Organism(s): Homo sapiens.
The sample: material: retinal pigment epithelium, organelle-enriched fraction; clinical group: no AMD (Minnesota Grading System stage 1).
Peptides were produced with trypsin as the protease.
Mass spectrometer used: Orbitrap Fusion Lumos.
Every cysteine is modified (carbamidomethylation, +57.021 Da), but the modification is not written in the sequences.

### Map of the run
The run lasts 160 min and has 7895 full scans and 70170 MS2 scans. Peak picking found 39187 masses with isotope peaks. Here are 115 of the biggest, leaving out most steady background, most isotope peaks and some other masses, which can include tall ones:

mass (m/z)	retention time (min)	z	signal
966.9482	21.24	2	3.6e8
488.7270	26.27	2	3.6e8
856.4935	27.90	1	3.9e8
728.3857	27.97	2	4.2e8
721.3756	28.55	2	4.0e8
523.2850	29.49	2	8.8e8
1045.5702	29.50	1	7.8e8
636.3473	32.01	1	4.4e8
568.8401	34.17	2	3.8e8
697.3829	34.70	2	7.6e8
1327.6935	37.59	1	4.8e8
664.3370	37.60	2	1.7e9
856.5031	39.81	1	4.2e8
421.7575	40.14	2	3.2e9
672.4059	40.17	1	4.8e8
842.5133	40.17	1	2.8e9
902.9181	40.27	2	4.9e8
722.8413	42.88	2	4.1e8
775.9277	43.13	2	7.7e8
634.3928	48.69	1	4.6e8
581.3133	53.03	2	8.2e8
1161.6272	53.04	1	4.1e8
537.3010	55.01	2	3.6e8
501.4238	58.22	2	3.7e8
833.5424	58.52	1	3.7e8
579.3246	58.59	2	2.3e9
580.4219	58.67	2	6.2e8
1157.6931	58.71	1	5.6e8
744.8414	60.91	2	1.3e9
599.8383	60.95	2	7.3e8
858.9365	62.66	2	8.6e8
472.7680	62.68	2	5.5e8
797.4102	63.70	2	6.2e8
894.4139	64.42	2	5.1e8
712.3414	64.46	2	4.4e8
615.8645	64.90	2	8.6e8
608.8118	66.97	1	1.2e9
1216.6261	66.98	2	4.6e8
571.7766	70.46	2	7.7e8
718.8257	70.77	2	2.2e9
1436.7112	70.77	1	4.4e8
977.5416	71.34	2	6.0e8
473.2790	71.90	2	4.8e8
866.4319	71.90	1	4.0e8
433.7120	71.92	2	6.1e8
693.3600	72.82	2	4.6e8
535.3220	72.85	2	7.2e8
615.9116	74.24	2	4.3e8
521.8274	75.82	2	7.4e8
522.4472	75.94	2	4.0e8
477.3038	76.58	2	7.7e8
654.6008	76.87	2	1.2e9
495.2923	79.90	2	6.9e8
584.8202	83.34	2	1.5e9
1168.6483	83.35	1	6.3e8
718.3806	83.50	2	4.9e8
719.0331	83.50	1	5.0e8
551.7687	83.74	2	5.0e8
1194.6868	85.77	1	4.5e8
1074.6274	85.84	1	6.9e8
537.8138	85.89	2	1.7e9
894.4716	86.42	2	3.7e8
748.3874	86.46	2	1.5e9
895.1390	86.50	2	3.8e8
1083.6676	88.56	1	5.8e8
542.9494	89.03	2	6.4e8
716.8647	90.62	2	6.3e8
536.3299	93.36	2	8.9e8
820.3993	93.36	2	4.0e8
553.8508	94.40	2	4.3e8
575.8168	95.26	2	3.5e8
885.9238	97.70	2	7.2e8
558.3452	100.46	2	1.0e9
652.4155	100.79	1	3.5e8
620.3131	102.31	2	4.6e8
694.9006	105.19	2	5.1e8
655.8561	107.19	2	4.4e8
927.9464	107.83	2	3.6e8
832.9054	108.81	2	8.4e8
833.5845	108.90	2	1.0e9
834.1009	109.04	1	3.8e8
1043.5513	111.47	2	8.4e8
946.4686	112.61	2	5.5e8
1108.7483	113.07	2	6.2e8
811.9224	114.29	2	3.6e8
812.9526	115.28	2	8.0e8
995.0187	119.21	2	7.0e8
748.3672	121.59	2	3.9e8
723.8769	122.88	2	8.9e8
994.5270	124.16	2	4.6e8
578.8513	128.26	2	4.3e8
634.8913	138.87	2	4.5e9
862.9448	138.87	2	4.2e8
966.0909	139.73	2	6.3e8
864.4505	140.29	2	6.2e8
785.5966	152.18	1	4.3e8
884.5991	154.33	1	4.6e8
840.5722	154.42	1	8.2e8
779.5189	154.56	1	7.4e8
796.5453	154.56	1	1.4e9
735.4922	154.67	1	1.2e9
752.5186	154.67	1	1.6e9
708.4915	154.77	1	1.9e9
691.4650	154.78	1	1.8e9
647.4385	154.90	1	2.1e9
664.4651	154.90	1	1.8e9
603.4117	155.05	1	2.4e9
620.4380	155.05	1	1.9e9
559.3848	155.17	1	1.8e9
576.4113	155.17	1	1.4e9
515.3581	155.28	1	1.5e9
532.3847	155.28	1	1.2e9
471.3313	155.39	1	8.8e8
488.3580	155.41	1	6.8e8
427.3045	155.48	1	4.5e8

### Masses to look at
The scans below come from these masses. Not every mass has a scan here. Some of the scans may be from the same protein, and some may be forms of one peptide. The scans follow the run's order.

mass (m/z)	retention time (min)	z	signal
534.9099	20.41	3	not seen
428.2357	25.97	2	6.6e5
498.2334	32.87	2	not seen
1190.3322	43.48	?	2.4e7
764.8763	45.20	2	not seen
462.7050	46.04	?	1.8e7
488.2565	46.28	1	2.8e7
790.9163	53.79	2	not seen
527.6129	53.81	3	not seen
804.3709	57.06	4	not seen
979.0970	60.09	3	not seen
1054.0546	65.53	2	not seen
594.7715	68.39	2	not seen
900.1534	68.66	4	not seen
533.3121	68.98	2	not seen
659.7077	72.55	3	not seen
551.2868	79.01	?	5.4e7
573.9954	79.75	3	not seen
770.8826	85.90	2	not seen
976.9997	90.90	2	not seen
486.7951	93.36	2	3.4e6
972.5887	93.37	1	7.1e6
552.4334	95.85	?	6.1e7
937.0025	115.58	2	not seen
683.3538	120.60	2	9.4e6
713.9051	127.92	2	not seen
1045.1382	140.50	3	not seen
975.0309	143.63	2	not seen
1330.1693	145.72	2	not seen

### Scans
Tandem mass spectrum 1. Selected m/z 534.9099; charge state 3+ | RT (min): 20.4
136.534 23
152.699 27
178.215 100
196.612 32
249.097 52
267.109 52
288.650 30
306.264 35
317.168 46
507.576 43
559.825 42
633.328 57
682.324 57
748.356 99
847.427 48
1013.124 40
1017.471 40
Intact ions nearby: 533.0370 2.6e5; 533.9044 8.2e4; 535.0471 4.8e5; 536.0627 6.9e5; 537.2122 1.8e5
Call: EHVM[+15.9949]NEVDTNKDR (confidence 90%)
Protein: Nucleobindin-2 (NUCB2, P80303)
Explained peaks:
m/z 249.097: b2-H2O
m/z 267.109: b2
m/z 317.168: y5(2+)
m/z 633.328: y5
m/z 748.356: y6
m/z 847.427: y7

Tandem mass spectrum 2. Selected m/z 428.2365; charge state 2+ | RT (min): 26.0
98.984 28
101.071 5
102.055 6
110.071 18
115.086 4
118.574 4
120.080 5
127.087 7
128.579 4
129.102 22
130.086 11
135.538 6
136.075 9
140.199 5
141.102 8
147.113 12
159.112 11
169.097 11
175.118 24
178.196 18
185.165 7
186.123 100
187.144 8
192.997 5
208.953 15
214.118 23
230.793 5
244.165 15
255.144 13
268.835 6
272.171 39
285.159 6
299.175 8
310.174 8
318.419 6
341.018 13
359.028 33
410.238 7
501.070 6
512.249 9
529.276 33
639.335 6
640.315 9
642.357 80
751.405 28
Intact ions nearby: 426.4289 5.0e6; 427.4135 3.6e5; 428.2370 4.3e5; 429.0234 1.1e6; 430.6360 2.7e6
Call: NVIQEPR (confidence 65%); alternatively another sequence or form (confidence 35%)
Explained peaks:
m/z 101.071: Imm-Q
m/z 102.055: Imm-E
m/z 175.118: y1
m/z 186.123: a2
m/z 214.118: b2
m/z 255.144: y2-NH3
m/z 272.171: y2
m/z 310.174: b3-NH3
m/z 512.249: y4-NH3
m/z 529.276: y4
m/z 642.357: y5

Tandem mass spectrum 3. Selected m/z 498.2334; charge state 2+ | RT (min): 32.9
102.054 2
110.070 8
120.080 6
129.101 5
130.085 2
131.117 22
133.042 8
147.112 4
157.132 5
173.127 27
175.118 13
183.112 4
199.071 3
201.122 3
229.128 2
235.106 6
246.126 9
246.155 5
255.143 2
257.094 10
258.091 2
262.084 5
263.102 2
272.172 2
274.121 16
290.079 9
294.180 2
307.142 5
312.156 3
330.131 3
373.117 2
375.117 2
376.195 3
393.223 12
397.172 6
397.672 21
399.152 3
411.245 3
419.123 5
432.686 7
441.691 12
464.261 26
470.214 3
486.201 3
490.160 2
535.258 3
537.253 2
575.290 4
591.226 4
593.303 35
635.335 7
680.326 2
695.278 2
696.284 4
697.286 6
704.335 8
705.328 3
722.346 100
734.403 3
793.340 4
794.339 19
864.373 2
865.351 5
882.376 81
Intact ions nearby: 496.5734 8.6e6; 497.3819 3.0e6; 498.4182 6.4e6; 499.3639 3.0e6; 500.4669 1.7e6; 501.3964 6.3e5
Call: ICEEAFAR (confidence 99%)
Protein: 2-oxoglutarate dehydrogenase complex component E1 (OGDH, Q02218)
Explained peaks:
m/z 102.054: Imm-E
m/z 120.080: Imm-F
m/z 133.042: Imm-C(cam)
m/z 175.118: y1
m/z 229.128: y2-NH3
m/z 246.126: a2
m/z 246.155: y2
m/z 262.084: CE-CO internal
m/z 274.121: b2
m/z 290.079: CE internal
m/z 330.131: EEA internal
m/z 376.195: y3-NH3
m/z 393.223: y3
m/z 419.123: CEE internal
m/z 432.686: y7-H2O(2+)
m/z 441.691: y7(2+)
m/z 464.261: y4
m/z 490.160: CEEA internal
m/z 575.290: y5-H2O
m/z 593.303: y5
m/z 704.335: y6-H2O
m/z 722.346: y6
m/z 864.373: y7-H2O
m/z 865.351: y7-NH3
m/z 882.376: y7

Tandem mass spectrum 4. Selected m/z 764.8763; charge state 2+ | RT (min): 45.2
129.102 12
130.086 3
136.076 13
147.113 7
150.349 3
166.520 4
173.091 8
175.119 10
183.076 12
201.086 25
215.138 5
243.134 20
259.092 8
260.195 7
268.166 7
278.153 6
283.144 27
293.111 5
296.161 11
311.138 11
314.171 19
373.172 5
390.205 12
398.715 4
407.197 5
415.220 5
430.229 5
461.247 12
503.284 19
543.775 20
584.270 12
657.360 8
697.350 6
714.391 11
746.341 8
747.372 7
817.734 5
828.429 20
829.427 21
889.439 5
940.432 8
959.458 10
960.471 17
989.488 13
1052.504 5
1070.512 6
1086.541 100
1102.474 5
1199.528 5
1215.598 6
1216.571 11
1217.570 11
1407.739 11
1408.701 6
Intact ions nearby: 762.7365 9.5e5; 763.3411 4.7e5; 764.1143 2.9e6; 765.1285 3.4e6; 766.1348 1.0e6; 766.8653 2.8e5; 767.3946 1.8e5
Call: EALEPSGENVIQN[+0.9840]K (confidence 90%); alternatively EALEPSGENVIQ[+0.9840]NK (confidence 5%)
Protein: Erlin-1 (ERLIN1, O75477)
Explained peaks (first sequence):
m/z 129.102: y1-H2O
m/z 130.086: y1-NH3
m/z 147.113: y1
m/z 173.091: a2
m/z 183.076: b2-H2O
m/z 201.086: b2
m/z 215.138: LE-CO internal
m/z 243.134: LE internal
m/z 296.161: b3-H2O
m/z 314.171: b3
m/z 373.172: y3-NH3
m/z 503.284: y4
m/z 543.775: y10(2+)
m/z 584.270: PSGENV internal
m/z 989.488: y9
m/z 1086.541: y10

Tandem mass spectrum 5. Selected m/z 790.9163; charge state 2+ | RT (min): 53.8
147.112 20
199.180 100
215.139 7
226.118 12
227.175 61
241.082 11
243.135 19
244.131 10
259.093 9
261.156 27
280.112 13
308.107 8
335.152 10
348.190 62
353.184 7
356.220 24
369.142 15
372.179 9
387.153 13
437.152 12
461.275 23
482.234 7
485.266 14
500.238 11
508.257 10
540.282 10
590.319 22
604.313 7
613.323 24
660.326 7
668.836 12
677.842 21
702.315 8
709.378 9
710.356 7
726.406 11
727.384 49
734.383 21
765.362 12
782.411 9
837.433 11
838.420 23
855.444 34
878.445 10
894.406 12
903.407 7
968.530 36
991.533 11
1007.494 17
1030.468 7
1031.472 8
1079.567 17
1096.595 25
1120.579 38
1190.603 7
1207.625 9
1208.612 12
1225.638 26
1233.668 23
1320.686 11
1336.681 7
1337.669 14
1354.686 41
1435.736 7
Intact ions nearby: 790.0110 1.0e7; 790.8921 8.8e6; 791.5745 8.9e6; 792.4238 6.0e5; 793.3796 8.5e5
Call: LLEEQLQHEISNK (confidence 99%)
Protein: Kinectin (KTN1, Q86UP2)
Explained peaks:
m/z 147.112: y1
m/z 199.180: a2
m/z 227.175: b2
m/z 243.135: LE internal
m/z 244.131: y2-NH3
m/z 259.093: EE internal
m/z 261.156: y2
m/z 348.190: y3
m/z 356.220: b3
m/z 369.142: EEQ-H2O internal
m/z 372.179: LEE internal
m/z 387.153: EEQ internal
m/z 461.275: y4
m/z 485.266: b4
m/z 500.238: LEEQ internal
m/z 508.257: LQHE internal
m/z 540.282: y9-NH3(2+)
m/z 590.319: y5
m/z 604.313: y10-H2O(2+)
m/z 613.323: b5
m/z 668.836: y11-H2O(2+)
m/z 677.842: y11(2+)
m/z 709.378: b6-NH3
m/z 710.356: y6-NH3
m/z 726.406: b6
m/z 727.384: y6
m/z 734.383: y12(2+)
m/z 782.411: prec-NH3(2+)
m/z 837.433: b7-NH3
m/z 838.420: y7-NH3
m/z 855.444: y7
m/z 968.530: y8
m/z 991.533: b8
m/z 1079.567: y9-NH3
m/z 1096.595: y9
m/z 1120.579: b9
m/z 1207.625: y10-H2O
m/z 1208.612: y10-NH3
m/z 1225.638: y10
m/z 1233.668: b10
m/z 1320.686: b11
m/z 1336.681: y11-H2O
m/z 1337.669: y11-NH3
m/z 1354.686: y11

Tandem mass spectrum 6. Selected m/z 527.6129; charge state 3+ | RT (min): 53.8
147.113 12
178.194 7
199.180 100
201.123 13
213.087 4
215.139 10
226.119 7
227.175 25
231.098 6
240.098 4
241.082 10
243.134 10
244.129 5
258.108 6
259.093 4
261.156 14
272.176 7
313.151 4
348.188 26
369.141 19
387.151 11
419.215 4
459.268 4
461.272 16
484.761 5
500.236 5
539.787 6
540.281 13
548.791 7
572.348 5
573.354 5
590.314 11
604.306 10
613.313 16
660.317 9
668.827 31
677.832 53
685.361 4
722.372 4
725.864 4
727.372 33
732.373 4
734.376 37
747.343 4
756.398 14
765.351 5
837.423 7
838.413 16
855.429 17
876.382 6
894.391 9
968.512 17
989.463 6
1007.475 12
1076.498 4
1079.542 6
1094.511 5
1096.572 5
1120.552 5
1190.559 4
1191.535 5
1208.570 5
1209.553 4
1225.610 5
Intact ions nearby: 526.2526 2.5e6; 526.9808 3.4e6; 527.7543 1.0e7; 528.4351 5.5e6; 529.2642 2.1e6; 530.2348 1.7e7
The same neutral mass as scan 5, at another charge and at about the same time. Recurring here: scan 5's y4, y5, y6, y7, y8, y9, y11(2+) and y12(2+).
Call: LLEEQLQHEISNK (confidence 99%)
Protein: Kinectin (KTN1, Q86UP2)
Explained peaks:
m/z 147.113: y1
m/z 199.180: a2
m/z 201.123: IS internal
m/z 215.139: LE-CO internal
m/z 227.175: b2
m/z 231.098: EE-CO internal
m/z 240.098: EQ-H2O internal
m/z 241.082: EE-H2O internal
m/z 243.134: LE internal
m/z 244.129: y2-NH3
m/z 258.108: EQ internal
m/z 259.093: EE internal
m/z 261.156: y2
m/z 348.188: y3
m/z 369.141: EEQ-H2O internal
m/z 387.151: EEQ internal
m/z 419.215: y7-H2O(2+)
m/z 461.272: y4
m/z 484.761: y8(2+)
m/z 500.236: LEEQ internal
m/z 539.787: y9-H2O(2+)
m/z 540.281: y9-NH3(2+)
m/z 548.791: y9(2+)
m/z 590.314: y5
m/z 604.306: y10-H2O(2+)
m/z 613.313: b5
m/z 668.827: y11-H2O(2+)
m/z 677.832: y11(2+)
m/z 725.864: y12-NH3(2+)
m/z 727.372: y6
m/z 734.376: y12(2+)
m/z 838.413: y7-NH3
m/z 855.429: y7
m/z 968.512: y8
m/z 1079.542: y9-NH3
m/z 1096.572: y9
m/z 1120.552: b9
m/z 1225.610: y10

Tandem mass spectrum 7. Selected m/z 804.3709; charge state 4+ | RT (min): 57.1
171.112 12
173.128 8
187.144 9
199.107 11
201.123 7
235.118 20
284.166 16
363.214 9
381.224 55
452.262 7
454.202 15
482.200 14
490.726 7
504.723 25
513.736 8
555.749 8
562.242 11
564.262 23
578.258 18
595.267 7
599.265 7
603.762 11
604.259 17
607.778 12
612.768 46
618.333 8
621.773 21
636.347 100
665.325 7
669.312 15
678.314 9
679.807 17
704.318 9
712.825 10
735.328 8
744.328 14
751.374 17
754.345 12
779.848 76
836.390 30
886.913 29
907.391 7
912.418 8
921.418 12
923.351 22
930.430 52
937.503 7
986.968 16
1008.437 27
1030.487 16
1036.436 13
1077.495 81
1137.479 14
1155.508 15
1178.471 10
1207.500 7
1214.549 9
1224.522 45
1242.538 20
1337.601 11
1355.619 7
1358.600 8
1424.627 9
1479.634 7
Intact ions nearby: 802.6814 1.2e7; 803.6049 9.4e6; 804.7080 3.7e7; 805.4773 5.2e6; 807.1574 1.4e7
Call: TPSELHNDNFSLSTIAEGSHPNDDPSAPHK (confidence 99%)
Protein: a variant or close relative of Chondroitin sulfate proteoglycan 5 (CSPG5, O95196)
Explained peaks:
m/z 171.112: a2
m/z 173.128: SL-CO internal
m/z 199.107: b2
m/z 201.123: SL internal
m/z 235.118: HP internal
m/z 363.214: y3-H2O
m/z 381.224: y3
m/z 452.262: y4
m/z 490.726: y9(2+)
m/z 504.723: b9(2+)
m/z 578.258: b10(2+)
m/z 599.265: y11-NH3(2+)
m/z 607.778: y11(2+)
m/z 612.768: b11-H2O(2+)
m/z 618.333: y6-H2O
m/z 621.773: b11(2+)
m/z 636.347: y6
m/z 665.325: b6
m/z 669.312: b12-H2O(2+)
m/z 678.314: b12(2+)
m/z 679.807: y13(2+)
m/z 712.825: b13-H2O(2+)
m/z 735.328: y14-H2O(2+)
m/z 744.328: y14(2+)
m/z 751.374: y7
m/z 779.848: y15(2+)
m/z 836.390: y16(2+)
m/z 886.913: y17(2+)
m/z 921.418: y18-H2O(2+)
m/z 930.430: y18(2+)
m/z 986.968: y19(2+)
m/z 1008.437: b9
m/z 1030.487: y20(2+)
m/z 1077.495: y10
m/z 1155.508: b10
m/z 1214.549: y11
m/z 1224.522: b11-H2O
m/z 1242.538: b11
m/z 1337.601: b12-H2O
m/z 1355.619: b12
m/z 1358.600: y13

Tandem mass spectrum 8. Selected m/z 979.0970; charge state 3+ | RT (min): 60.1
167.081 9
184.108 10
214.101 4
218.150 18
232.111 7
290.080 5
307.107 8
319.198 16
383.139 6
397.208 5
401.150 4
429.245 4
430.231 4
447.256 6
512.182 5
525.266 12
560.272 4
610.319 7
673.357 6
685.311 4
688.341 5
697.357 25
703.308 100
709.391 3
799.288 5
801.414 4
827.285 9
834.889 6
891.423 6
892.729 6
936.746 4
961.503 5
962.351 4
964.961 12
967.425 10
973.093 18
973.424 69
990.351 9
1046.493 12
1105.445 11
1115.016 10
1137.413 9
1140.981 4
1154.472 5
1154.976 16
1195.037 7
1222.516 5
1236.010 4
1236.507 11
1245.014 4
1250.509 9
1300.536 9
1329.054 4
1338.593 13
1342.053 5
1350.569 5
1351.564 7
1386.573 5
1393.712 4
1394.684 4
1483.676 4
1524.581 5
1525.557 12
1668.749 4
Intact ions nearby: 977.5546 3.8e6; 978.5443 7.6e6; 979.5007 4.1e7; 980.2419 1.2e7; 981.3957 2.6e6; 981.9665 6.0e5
Call: QMGTECHYFICDVGNREEVYQTAK (confidence 99%)
Protein: Short-chain dehydrogenase/reductase 3 (DHRS3, O75911)
Explained peaks:
m/z 218.150: y2
m/z 232.111: a2
m/z 290.080: EC internal
m/z 319.198: y3
m/z 401.150: b4-NH3
m/z 429.245: y4-H2O
m/z 430.231: y4-NH3
m/z 447.256: y4
m/z 610.319: y5
m/z 697.357: y12(2+)
m/z 709.391: y6
m/z 827.285: b7-NH3
m/z 834.889: y14(2+)
m/z 891.423: y15(2+)
m/z 892.729: y22(3+)
m/z 964.961: y16(2+)
m/z 973.093: prec-H2O(3+)
m/z 973.424: prec-NH3(3+)
m/z 990.351: b8-NH3
m/z 1046.493: y17(2+)
m/z 1105.445: b18-NH3(2+)
m/z 1115.016: y18(2+)
m/z 1137.413: b9-NH3
m/z 1154.472: b19-H2O(2+)
m/z 1154.976: b19-NH3(2+)
m/z 1195.037: y19(2+)
m/z 1236.010: b20-H2O(2+)
m/z 1236.507: b20-NH3(2+)
m/z 1245.014: b20(2+)
m/z 1300.536: b21-NH3(2+)
m/z 1338.593: y22(2+)
m/z 1350.569: b22-H2O(2+)
m/z 1386.573: b23-NH3(2+)
m/z 1393.712: y12
m/z 1524.581: b12-H2O
m/z 1525.557: b12-NH3
m/z 1668.749: y14

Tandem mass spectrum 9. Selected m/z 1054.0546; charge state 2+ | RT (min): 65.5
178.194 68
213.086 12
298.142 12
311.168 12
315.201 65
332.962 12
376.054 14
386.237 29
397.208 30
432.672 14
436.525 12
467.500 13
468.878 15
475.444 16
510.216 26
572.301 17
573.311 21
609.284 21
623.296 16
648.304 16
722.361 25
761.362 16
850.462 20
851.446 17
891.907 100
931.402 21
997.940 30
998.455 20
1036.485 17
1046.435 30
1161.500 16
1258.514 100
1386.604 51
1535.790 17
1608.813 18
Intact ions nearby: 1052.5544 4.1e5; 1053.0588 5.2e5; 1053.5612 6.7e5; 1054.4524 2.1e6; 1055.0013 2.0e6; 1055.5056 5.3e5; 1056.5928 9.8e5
Call: not identified

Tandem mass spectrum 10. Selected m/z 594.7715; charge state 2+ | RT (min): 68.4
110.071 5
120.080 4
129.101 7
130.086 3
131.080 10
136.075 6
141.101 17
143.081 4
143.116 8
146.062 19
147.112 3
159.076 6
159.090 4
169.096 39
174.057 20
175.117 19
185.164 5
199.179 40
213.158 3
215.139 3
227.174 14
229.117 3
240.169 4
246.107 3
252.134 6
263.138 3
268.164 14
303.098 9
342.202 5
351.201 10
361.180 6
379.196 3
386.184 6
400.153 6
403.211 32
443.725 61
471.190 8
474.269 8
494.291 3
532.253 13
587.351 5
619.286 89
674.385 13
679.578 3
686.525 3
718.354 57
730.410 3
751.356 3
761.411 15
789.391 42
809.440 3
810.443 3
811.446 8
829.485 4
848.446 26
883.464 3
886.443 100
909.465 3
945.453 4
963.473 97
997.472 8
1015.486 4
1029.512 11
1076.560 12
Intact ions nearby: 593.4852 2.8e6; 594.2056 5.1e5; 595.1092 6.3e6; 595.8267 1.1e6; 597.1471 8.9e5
Call: [+42.0106]-MEPAVSEPMR (confidence 99%)
Protein: Sterol-4-alpha-carboxylate 3-dehydrogenase, decarboxylating (NSDHL, Q15738)
Explained peaks:
m/z 141.101: PA-CO internal
m/z 146.062: a1
m/z 169.096: PA internal
m/z 174.057: b1
m/z 175.117: y1
m/z 268.164: PAV internal
m/z 303.098: b2
m/z 386.184: y3-NH3
m/z 400.153: b3
m/z 403.211: y3
m/z 443.725: y8(2+)
m/z 471.190: b4
m/z 532.253: y4
m/z 619.286: y5
m/z 718.354: y6
m/z 789.391: y7
m/z 886.443: y8
m/z 997.472: y9-H2O
m/z 1015.486: y9

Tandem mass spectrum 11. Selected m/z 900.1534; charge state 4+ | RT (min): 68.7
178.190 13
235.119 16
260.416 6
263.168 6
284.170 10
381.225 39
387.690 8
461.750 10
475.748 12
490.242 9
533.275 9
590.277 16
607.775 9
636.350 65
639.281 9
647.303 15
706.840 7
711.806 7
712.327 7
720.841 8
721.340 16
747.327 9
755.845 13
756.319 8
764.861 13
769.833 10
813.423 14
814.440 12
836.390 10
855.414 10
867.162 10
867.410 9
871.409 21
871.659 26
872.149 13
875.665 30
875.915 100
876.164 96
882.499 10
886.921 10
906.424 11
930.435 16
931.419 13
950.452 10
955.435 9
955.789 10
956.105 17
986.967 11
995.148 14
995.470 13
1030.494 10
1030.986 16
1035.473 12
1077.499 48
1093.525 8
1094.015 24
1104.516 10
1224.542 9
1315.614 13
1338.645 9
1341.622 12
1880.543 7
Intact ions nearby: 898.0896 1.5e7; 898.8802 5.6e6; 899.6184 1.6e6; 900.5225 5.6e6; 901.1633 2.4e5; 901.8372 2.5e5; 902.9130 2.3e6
Relative to scan 7, the neutral mass is about 383.13 Da heavier. The peaks in common include that scan's y6, y10, y11(2+), y16(2+), y17(2+), y18(2+), y19(2+) and y20(2+). Shifted by that mass, divided by the ion's charge: that scan's b10(2+) to 769.833 (b12(2+) here).
Call: FRT[+79.9663]PSELHNDNFSLSTIAEGSHPNDDPSAPHK (confidence 55%); alternatively FRTPS[+79.9663]ELHNDNFSLSTIAEGSHPNDDPSAPHK (confidence 30%); alternatively another sequence or form (confidence 15%)
Protein: a variant or close relative of Chondroitin sulfate proteoglycan 5 (CSPG5, O95196)
Explained peaks (first sequence):
m/z 284.170: y2
m/z 381.225: y3
m/z 475.748: b8-H3PO4(2+)
m/z 490.242: PSAPH internal
m/z 590.277: b10-H3PO4(2+)
m/z 607.775: y11(2+)
m/z 636.350: y6
m/z 639.281: b10(2+)
m/z 647.303: b11-H3PO4(2+)
m/z 720.841: b12-H3PO4(2+)
m/z 747.327: b19(3+)
m/z 769.833: b12(2+)
m/z 813.423: b7-H3PO4
m/z 836.390: y16(2+)
m/z 875.665: prec-H3PO4(4+)
m/z 875.915: prec-H3PO4(4+)+i
m/z 876.164: prec-H3PO4(4+)+2i
m/z 886.921: y17(2+)
m/z 930.435: y18(2+)
m/z 986.967: y19(2+)
m/z 1030.494: y20(2+)
m/z 1077.499: y10

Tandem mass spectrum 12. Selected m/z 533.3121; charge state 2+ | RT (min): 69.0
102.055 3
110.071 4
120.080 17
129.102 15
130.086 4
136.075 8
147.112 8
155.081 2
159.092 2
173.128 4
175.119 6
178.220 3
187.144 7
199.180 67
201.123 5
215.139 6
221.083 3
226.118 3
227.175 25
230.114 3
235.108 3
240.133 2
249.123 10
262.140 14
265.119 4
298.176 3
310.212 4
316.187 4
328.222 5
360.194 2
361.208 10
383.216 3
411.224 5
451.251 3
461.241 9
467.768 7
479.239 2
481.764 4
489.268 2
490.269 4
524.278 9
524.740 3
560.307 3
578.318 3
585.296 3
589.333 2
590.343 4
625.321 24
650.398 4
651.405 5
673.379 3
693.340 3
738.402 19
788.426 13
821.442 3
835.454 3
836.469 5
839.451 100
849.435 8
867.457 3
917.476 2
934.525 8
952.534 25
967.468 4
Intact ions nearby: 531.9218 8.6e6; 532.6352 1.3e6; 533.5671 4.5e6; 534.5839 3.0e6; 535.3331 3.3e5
Call: ILTLTYVDK (confidence 99%)
Protein: Signal recognition particle receptor subunit alpha (SRPRA, P08240)
Explained peaks:
m/z 129.102: y1-H2O
m/z 130.086: y1-NH3
m/z 136.075: Imm-Y
m/z 147.112: y1
m/z 187.144: LT-CO internal
m/z 199.180: a2
m/z 215.139: LT internal
m/z 227.175: b2
m/z 262.140: y2
m/z 265.119: TY internal
m/z 298.176: TLT-H2O internal
m/z 310.212: b3-H2O
m/z 316.187: TLT internal
m/z 328.222: b3
m/z 361.208: y3
m/z 411.224: y7-H2O(2+)
m/z 467.768: y8-H2O(2+)
m/z 625.321: y5
m/z 738.402: y6
m/z 821.442: y7-H2O
m/z 839.451: y7
m/z 934.525: y8-H2O
m/z 952.534: y8

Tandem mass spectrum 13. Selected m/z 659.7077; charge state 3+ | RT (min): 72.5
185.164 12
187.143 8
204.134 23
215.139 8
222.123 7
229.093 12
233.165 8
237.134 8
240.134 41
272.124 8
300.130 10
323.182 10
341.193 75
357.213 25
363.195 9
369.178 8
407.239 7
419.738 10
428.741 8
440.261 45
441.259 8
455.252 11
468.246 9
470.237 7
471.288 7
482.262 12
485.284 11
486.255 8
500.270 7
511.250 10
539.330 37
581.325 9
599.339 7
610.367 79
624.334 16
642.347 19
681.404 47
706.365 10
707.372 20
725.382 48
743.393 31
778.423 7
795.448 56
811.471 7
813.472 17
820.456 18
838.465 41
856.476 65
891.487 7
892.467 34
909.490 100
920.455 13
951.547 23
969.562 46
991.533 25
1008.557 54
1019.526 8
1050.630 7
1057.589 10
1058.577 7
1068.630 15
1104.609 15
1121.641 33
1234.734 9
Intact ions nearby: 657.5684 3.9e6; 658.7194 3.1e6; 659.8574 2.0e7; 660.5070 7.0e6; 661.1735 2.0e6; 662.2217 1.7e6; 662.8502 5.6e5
Call: EKVGDITILVNNAAVVHGK (confidence 99%)
Protein: Short-chain dehydrogenase/reductase 3 (DHRS3, O75911)
Explained peaks:
m/z 187.143: IT-CO internal
m/z 204.134: y2
m/z 215.139: IT internal
m/z 229.093: NN internal
m/z 237.134: VH internal
m/z 240.134: b2-H2O
m/z 272.124: VGD internal
m/z 300.130: NNA internal
m/z 323.182: y3-H2O
m/z 341.193: y3
m/z 357.213: b3
m/z 363.195: b7-H2O(2+)
m/z 407.239: AVVH internal
m/z 419.738: b8-H2O(2+)
m/z 428.741: b8(2+)
m/z 440.261: y4
m/z 455.252: y9(2+)
m/z 485.284: b9(2+)
m/z 511.250: b5-H2O
m/z 539.330: y5
m/z 610.367: y6
m/z 624.334: b6-H2O
m/z 642.347: b6
m/z 681.404: y7
m/z 725.382: b7-H2O
m/z 743.393: b7
m/z 778.423: y8-NH3
m/z 795.448: y8
m/z 838.465: b8-H2O
m/z 856.476: b8
m/z 892.467: y9-NH3
m/z 909.490: y9
m/z 951.547: b9-H2O
m/z 969.562: b9
m/z 991.533: y10-NH3
m/z 1008.557: y10
m/z 1068.630: b10
m/z 1104.609: y11-NH3
m/z 1121.641: y11
m/z 1234.734: y12

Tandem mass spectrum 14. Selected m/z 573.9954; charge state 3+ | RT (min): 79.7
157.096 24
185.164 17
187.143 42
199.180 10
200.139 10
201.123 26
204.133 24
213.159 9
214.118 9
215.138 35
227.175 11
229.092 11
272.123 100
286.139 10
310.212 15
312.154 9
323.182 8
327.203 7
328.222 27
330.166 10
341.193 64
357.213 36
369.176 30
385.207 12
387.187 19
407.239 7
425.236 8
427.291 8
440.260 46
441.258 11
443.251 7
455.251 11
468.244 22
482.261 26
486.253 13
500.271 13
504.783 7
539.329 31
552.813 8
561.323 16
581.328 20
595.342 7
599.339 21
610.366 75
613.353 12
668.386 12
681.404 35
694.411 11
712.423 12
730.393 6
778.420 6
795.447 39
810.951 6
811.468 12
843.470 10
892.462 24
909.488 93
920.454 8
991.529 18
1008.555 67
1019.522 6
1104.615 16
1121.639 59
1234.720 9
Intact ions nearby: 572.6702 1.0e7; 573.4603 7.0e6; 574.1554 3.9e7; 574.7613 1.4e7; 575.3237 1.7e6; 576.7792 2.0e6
Relative to scan 13, the neutral mass is about 257.14 Da lighter. Shared peaks include scan 13's y6, y7, y8, y9, y9(2+), y10, y11 and y12. Moved by the same mass: scan 13's b6 to 385.207 (b4 here), b7 to 486.253 (b5 here), b8 to 599.339 (b6 here), b9 to 712.423 (b7 here).
Call: VGDITILVNNAAVVHGK (confidence 99%)
Protein: Short-chain dehydrogenase/reductase 3 (DHRS3, O75911)
Explained peaks:
m/z 157.096: b2
m/z 185.164: LV-CO internal
m/z 187.143: IT-CO internal
m/z 199.180: IL-CO internal
m/z 204.133: y2
m/z 213.159: LV internal
m/z 214.118: VN internal
m/z 215.138: IT internal
m/z 227.175: IL internal
m/z 229.092: NN internal
m/z 272.123: b3
m/z 286.139: GDI internal
m/z 310.212: ITI-H2O internal
m/z 312.154: DIT-H2O internal
m/z 323.182: y3-H2O
m/z 327.203: LVN internal
m/z 328.222: ITI internal
m/z 330.166: DIT internal
m/z 341.193: y3
m/z 357.213: a4
m/z 385.207: b4
m/z 387.187: GDIT internal
m/z 407.239: AVVH internal
m/z 427.291: TILV internal
m/z 440.260: y4
m/z 443.251: DITI internal
m/z 455.251: y9(2+)
m/z 468.244: b5-H2O
m/z 486.253: b5
m/z 504.783: y10(2+)
m/z 539.329: y5
m/z 552.813: y11-NH3(2+)
m/z 561.323: y11(2+)
m/z 581.328: b6-H2O
m/z 599.339: b6
m/z 610.366: y6
m/z 668.386: y13(2+)
m/z 681.404: y7
m/z 694.411: b7-H2O
m/z 712.423: b7
m/z 778.420: y8-NH3
m/z 795.447: y8
m/z 810.951: y16(2+)
m/z 892.462: y9-NH3
m/z 909.488: y9
m/z 991.529: y10-NH3
m/z 1008.555: y10
m/z 1104.615: y11-NH3
m/z 1121.639: y11
m/z 1234.720: y12

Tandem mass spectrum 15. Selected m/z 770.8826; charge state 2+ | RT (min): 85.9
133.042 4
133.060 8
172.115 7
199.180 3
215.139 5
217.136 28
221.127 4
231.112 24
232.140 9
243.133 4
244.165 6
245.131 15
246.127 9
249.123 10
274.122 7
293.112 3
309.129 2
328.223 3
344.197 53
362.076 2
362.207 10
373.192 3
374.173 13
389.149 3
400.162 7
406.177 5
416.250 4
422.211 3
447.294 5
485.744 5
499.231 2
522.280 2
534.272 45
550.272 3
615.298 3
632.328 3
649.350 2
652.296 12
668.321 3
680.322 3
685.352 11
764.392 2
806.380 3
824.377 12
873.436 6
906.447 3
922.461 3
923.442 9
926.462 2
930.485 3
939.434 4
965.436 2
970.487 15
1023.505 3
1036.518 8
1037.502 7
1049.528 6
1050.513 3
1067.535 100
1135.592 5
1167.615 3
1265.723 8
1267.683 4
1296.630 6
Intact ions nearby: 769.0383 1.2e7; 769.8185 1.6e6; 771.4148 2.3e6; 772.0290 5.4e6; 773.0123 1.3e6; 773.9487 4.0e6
Call: MLELQNGHIVCLN (confidence 99%)
Protein: Short-chain dehydrogenase/reductase 3 (DHRS3, O75911)
Explained peaks:
m/z 133.042: Imm-C(cam)
m/z 133.060: y1
m/z 217.136: a2
m/z 245.131: b2
m/z 374.173: b3
m/z 389.149: y3-NH3
m/z 406.177: y3
m/z 923.442: b8
m/z 926.462: y8
m/z 1036.518: b9
m/z 1037.502: y9-NH3
m/z 1135.592: b10
m/z 1167.615: y10
m/z 1296.630: y11

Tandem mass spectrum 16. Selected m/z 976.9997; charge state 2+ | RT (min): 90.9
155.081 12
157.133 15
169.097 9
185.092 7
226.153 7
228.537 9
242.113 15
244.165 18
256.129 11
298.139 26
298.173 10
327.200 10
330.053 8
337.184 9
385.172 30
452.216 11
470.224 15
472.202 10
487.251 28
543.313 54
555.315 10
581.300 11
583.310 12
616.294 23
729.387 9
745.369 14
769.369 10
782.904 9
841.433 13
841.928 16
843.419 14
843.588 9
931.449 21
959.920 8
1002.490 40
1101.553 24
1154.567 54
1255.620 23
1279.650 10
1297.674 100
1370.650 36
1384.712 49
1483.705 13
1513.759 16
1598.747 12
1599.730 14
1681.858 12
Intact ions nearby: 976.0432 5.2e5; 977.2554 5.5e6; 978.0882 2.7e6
Call: ALSPAESPVVAWSDPTTPK (confidence 99%)
Protein: Cyclic nucleotide-gated channel beta-1 (CNGB1, Q14028)
Explained peaks:
m/z 157.133: a2
m/z 169.097: PA internal
m/z 185.092: SP internal
m/z 226.153: y2-H2O
m/z 244.165: y2
m/z 256.129: SPA internal
m/z 298.139: PAE internal
m/z 298.173: LSP internal
m/z 327.200: y3-H2O
m/z 385.172: SPAE internal
m/z 543.313: y5
m/z 745.369: y7
m/z 841.433: y16(2+)
m/z 841.928: y16(2+)+i
m/z 931.449: y8
m/z 1002.490: y9
m/z 1101.553: y10
m/z 1279.650: y12-H2O
m/z 1297.674: y12
m/z 1384.712: y13
m/z 1513.759: y14
m/z 1681.858: y16

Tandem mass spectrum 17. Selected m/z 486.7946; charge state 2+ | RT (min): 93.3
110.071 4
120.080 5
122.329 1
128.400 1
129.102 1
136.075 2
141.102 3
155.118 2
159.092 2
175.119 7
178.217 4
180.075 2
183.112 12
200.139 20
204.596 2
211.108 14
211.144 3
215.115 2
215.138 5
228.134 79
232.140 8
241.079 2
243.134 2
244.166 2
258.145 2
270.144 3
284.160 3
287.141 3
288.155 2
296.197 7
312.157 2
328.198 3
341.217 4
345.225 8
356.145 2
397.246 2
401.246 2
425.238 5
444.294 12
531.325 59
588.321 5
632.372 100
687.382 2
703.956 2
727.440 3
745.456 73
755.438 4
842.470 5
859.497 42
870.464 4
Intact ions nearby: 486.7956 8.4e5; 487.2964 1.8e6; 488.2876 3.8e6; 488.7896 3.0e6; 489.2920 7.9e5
Call: VQIVISSAR (confidence 90%)
Protein: Chromosome transmission fidelity protein 8 homolog (CHTF8, P0CG13)
Explained peaks:
m/z 175.119: y1
m/z 200.139: a2
m/z 211.108: b2-NH3
m/z 228.134: b2
m/z 270.144: ISS-H2O internal
m/z 288.155: ISS internal
m/z 341.217: b3
m/z 632.372: y6
m/z 727.440: b7
m/z 745.456: y7

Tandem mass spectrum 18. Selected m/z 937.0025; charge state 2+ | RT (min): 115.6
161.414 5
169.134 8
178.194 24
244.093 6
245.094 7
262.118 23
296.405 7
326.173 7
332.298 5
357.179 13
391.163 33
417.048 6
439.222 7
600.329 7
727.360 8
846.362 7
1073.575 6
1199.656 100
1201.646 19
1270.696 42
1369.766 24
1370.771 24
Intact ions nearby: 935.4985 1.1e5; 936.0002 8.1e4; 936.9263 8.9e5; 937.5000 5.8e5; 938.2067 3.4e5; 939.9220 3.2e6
Call: FNEIVAPGSVQCLAVLR (confidence 90%)
Protein: Serine/threonine-protein kinase MRCK beta (CDC42BPB, Q9Y5S2)
Explained peaks:
m/z 244.093: NE internal
m/z 245.094: b2-NH3
m/z 262.118: b2
m/z 357.179: NEI internal
m/z 391.163: b3
m/z 600.329: y11(2+)
m/z 1199.656: y11
m/z 1270.696: y12
m/z 1369.766: y13
m/z 1370.771: y13+i

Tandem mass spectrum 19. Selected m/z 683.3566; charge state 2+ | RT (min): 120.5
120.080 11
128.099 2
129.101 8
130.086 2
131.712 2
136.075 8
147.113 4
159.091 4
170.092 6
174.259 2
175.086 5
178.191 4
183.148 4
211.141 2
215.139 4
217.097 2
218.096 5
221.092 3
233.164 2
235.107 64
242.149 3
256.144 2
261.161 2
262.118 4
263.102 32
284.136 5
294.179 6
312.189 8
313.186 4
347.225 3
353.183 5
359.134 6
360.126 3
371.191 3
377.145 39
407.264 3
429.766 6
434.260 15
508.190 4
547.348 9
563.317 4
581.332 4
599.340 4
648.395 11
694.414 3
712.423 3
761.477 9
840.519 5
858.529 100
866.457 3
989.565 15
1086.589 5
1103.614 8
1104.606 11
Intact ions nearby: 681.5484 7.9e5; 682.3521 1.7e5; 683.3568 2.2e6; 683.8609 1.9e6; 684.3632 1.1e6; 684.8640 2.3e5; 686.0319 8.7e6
Call: DFNMPLTISSLK (confidence 99%)
Protein: PDZ and LIM domain protein 5 (PDLIM5, Q96HC4)
Explained peaks:
m/z 120.080: Imm-F
m/z 129.101: y1-H2O
m/z 130.086: y1-NH3
m/z 147.113: y1
m/z 215.139: LT internal
m/z 235.107: a2
m/z 262.118: FN internal
m/z 263.102: b2
m/z 294.179: PLT-H2O internal
m/z 312.189: PLT internal
m/z 347.225: y3
m/z 359.134: b3-H2O
m/z 377.145: b3
m/z 429.766: y8(2+)
m/z 434.260: y4
m/z 508.190: b4
m/z 547.348: y5
m/z 599.340: PLTISS internal
m/z 648.395: y6
m/z 761.477: y7
m/z 840.519: y8-H2O
m/z 858.529: y8
m/z 989.565: y9
m/z 1086.589: y10-NH3
m/z 1103.614: y10

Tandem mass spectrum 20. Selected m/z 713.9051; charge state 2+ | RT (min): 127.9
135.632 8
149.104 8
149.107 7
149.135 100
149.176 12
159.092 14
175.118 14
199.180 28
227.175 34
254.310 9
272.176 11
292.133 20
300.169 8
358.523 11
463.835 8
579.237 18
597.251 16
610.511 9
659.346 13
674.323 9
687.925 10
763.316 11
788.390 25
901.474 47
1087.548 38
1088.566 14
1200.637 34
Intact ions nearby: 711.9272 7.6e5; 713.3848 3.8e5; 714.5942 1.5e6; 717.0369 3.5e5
Call: LLLWLEQNLER (confidence 99%)
Protein: Cyclic nucleotide-gated channel beta-1 (CNGB1, Q14028)
Explained peaks:
m/z 159.092: Imm-W
m/z 175.118: y1
m/z 199.180: a2
m/z 227.175: b2
m/z 272.176: LW-CO internal
m/z 300.169: LW internal
m/z 659.346: y5
m/z 788.390: y6
m/z 901.474: y7
m/z 1087.548: y8
m/z 1200.637: y9

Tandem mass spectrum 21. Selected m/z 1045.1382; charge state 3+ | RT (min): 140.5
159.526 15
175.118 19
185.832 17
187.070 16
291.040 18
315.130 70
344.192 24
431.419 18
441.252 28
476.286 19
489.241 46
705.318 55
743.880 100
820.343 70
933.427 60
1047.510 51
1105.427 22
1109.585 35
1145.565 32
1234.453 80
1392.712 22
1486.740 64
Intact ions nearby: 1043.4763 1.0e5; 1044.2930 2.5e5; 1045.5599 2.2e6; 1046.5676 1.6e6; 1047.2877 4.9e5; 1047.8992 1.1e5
Call: DAQVPGFCGDLGGDEEPPFVLLDTDAAGDR (confidence 90%)
Protein: Retinal guanylyl cyclase 1 (GUCY2D, Q02846)
Explained peaks:
m/z 175.118: y1
m/z 187.070: b2
m/z 315.130: b3
m/z 441.252: PPFV internal
m/z 489.241: y5
m/z 705.318: y7
m/z 743.880: y14(2+)
m/z 820.343: y8
m/z 933.427: y9
m/z 1145.565: y11
m/z 1486.740: y14

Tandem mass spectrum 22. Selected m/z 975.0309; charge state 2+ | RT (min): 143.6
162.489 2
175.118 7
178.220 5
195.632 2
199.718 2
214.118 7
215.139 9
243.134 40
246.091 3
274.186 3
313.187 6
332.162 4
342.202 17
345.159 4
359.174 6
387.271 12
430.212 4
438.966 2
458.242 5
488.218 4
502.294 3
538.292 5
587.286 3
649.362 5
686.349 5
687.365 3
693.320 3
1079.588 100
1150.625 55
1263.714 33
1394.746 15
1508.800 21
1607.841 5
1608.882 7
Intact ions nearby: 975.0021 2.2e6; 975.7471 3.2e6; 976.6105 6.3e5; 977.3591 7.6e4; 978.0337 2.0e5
Call: IEVVNMLAPYAVFDIVR (confidence 99%)
Protein: Erlin-1 (ERLIN1, O75477)
Explained peaks:
m/z 175.118: y1
m/z 214.118: VN internal
m/z 215.139: a2
m/z 243.134: b2
m/z 246.091: NM internal
m/z 274.186: y2
m/z 313.187: VVN internal
m/z 332.162: APY internal
m/z 342.202: b3
m/z 345.159: VNM internal
m/z 359.174: NML internal
m/z 387.271: y3
m/z 430.212: NMLA internal
m/z 458.242: VNML internal
m/z 502.294: y4
m/z 538.292: b5-NH3
m/z 649.362: y5
m/z 686.349: b6
m/z 693.320: PYAVFD internal
m/z 1079.588: y9
m/z 1150.625: y10
m/z 1263.714: y11
m/z 1394.746: y12
m/z 1508.800: y13
m/z 1607.841: y14

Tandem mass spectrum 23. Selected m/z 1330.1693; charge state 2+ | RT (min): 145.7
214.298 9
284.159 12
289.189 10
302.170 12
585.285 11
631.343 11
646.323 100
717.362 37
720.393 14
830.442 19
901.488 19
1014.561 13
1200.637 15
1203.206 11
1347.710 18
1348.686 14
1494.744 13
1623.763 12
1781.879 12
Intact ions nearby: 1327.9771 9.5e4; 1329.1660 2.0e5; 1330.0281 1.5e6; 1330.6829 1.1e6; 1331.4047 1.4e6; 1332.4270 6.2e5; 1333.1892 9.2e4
Call: TSLYLAASASAEFFADIALAPMEAAK (confidence 90%)
Protein: Solute carrier family 25 member 3 (SLC25A3, Q00325)
Explained peaks:
m/z 284.159: b3-H2O
m/z 289.189: y3
m/z 302.170: b3
m/z 631.343: b6-H2O
m/z 646.323: y6
m/z 717.362: y7
m/z 720.393: b7
m/z 830.442: y8
m/z 901.488: y9
m/z 1014.561: y10
m/z 1200.637: y12
m/z 1347.710: y13
m/z 1494.744: y14
m/z 1781.879: y17

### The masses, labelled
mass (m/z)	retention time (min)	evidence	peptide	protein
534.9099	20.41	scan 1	EHVM[+15.9949]NEVDTNKDR	NUCB2
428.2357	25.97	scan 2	NVIQEPR (uncertain)	-
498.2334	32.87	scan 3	ICEEAFAR	OGDH
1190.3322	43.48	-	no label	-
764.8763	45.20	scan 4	EALEPSGENVIQN[+0.9840]K (site uncertain)	ERLIN1
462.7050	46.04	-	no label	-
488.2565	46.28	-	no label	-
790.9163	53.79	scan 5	LLEEQLQHEISNK	KTN1
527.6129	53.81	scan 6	LLEEQLQHEISNK	KTN1
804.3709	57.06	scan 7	TPSELHNDNFSLSTIAEGSHPNDDPSAPHK	a variant or close relative of CSPG5
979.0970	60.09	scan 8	QMGTECHYFICDVGNREEVYQTAK	DHRS3
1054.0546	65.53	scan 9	no label	-
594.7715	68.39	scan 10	[+42.0106]-MEPAVSEPMR	NSDHL
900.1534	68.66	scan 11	FRT[+79.9663]PSELHNDNFSLSTIAEGSHPNDDPSAPHK (site uncertain)	a variant or close relative of CSPG5
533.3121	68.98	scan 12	ILTLTYVDK	SRPRA
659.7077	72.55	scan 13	EKVGDITILVNNAAVVHGK	DHRS3
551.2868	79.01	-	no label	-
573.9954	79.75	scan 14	VGDITILVNNAAVVHGK	DHRS3
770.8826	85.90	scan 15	MLELQNGHIVCLN	DHRS3
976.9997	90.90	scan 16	ALSPAESPVVAWSDPTTPK	CNGB1
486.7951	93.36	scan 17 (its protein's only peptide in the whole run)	VQIVISSAR	CHTF8 (rests on one peptide)
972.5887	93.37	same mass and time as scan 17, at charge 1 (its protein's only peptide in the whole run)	VQIVISSAR	CHTF8 (rests on one peptide)
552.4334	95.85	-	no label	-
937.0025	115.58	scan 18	FNEIVAPGSVQCLAVLR	CDC42BPB
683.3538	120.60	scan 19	DFNMPLTISSLK	PDLIM5
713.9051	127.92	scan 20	LLLWLEQNLER	CNGB1
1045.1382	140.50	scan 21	DAQVPGFCGDLGGDEEPPFVLLDTDAAGDR	GUCY2D
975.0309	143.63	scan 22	IEVVNMLAPYAVFDIVR	ERLIN1
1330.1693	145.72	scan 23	TSLYLAASASAEFFADIALAPMEAAK	SLC25A3

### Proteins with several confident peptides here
- Scans 4 and 22: 2 peptides of Erlin-1 (ERLIN1, O75477). These scans cover residues 91-107 and 331-344 of its 348 residues.
- Scans 7 and 11: 2 peptides of Chondroitin sulfate proteoglycan 5 (CSPG5, O95196) or of its close relatives.
- Scans 8, 13, 14 and 15: 4 peptides of Short-chain dehydrogenase/reductase 3 (DHRS3, O75911). These scans cover residues 85-108, 112-130 and 162-174 of its 302 residues.
- Scans 16 and 20: 2 peptides of Cyclic nucleotide-gated channel beta-1 (CNGB1, Q14028). These scans cover residues 158-168 and 527-545 of its 1251 residues.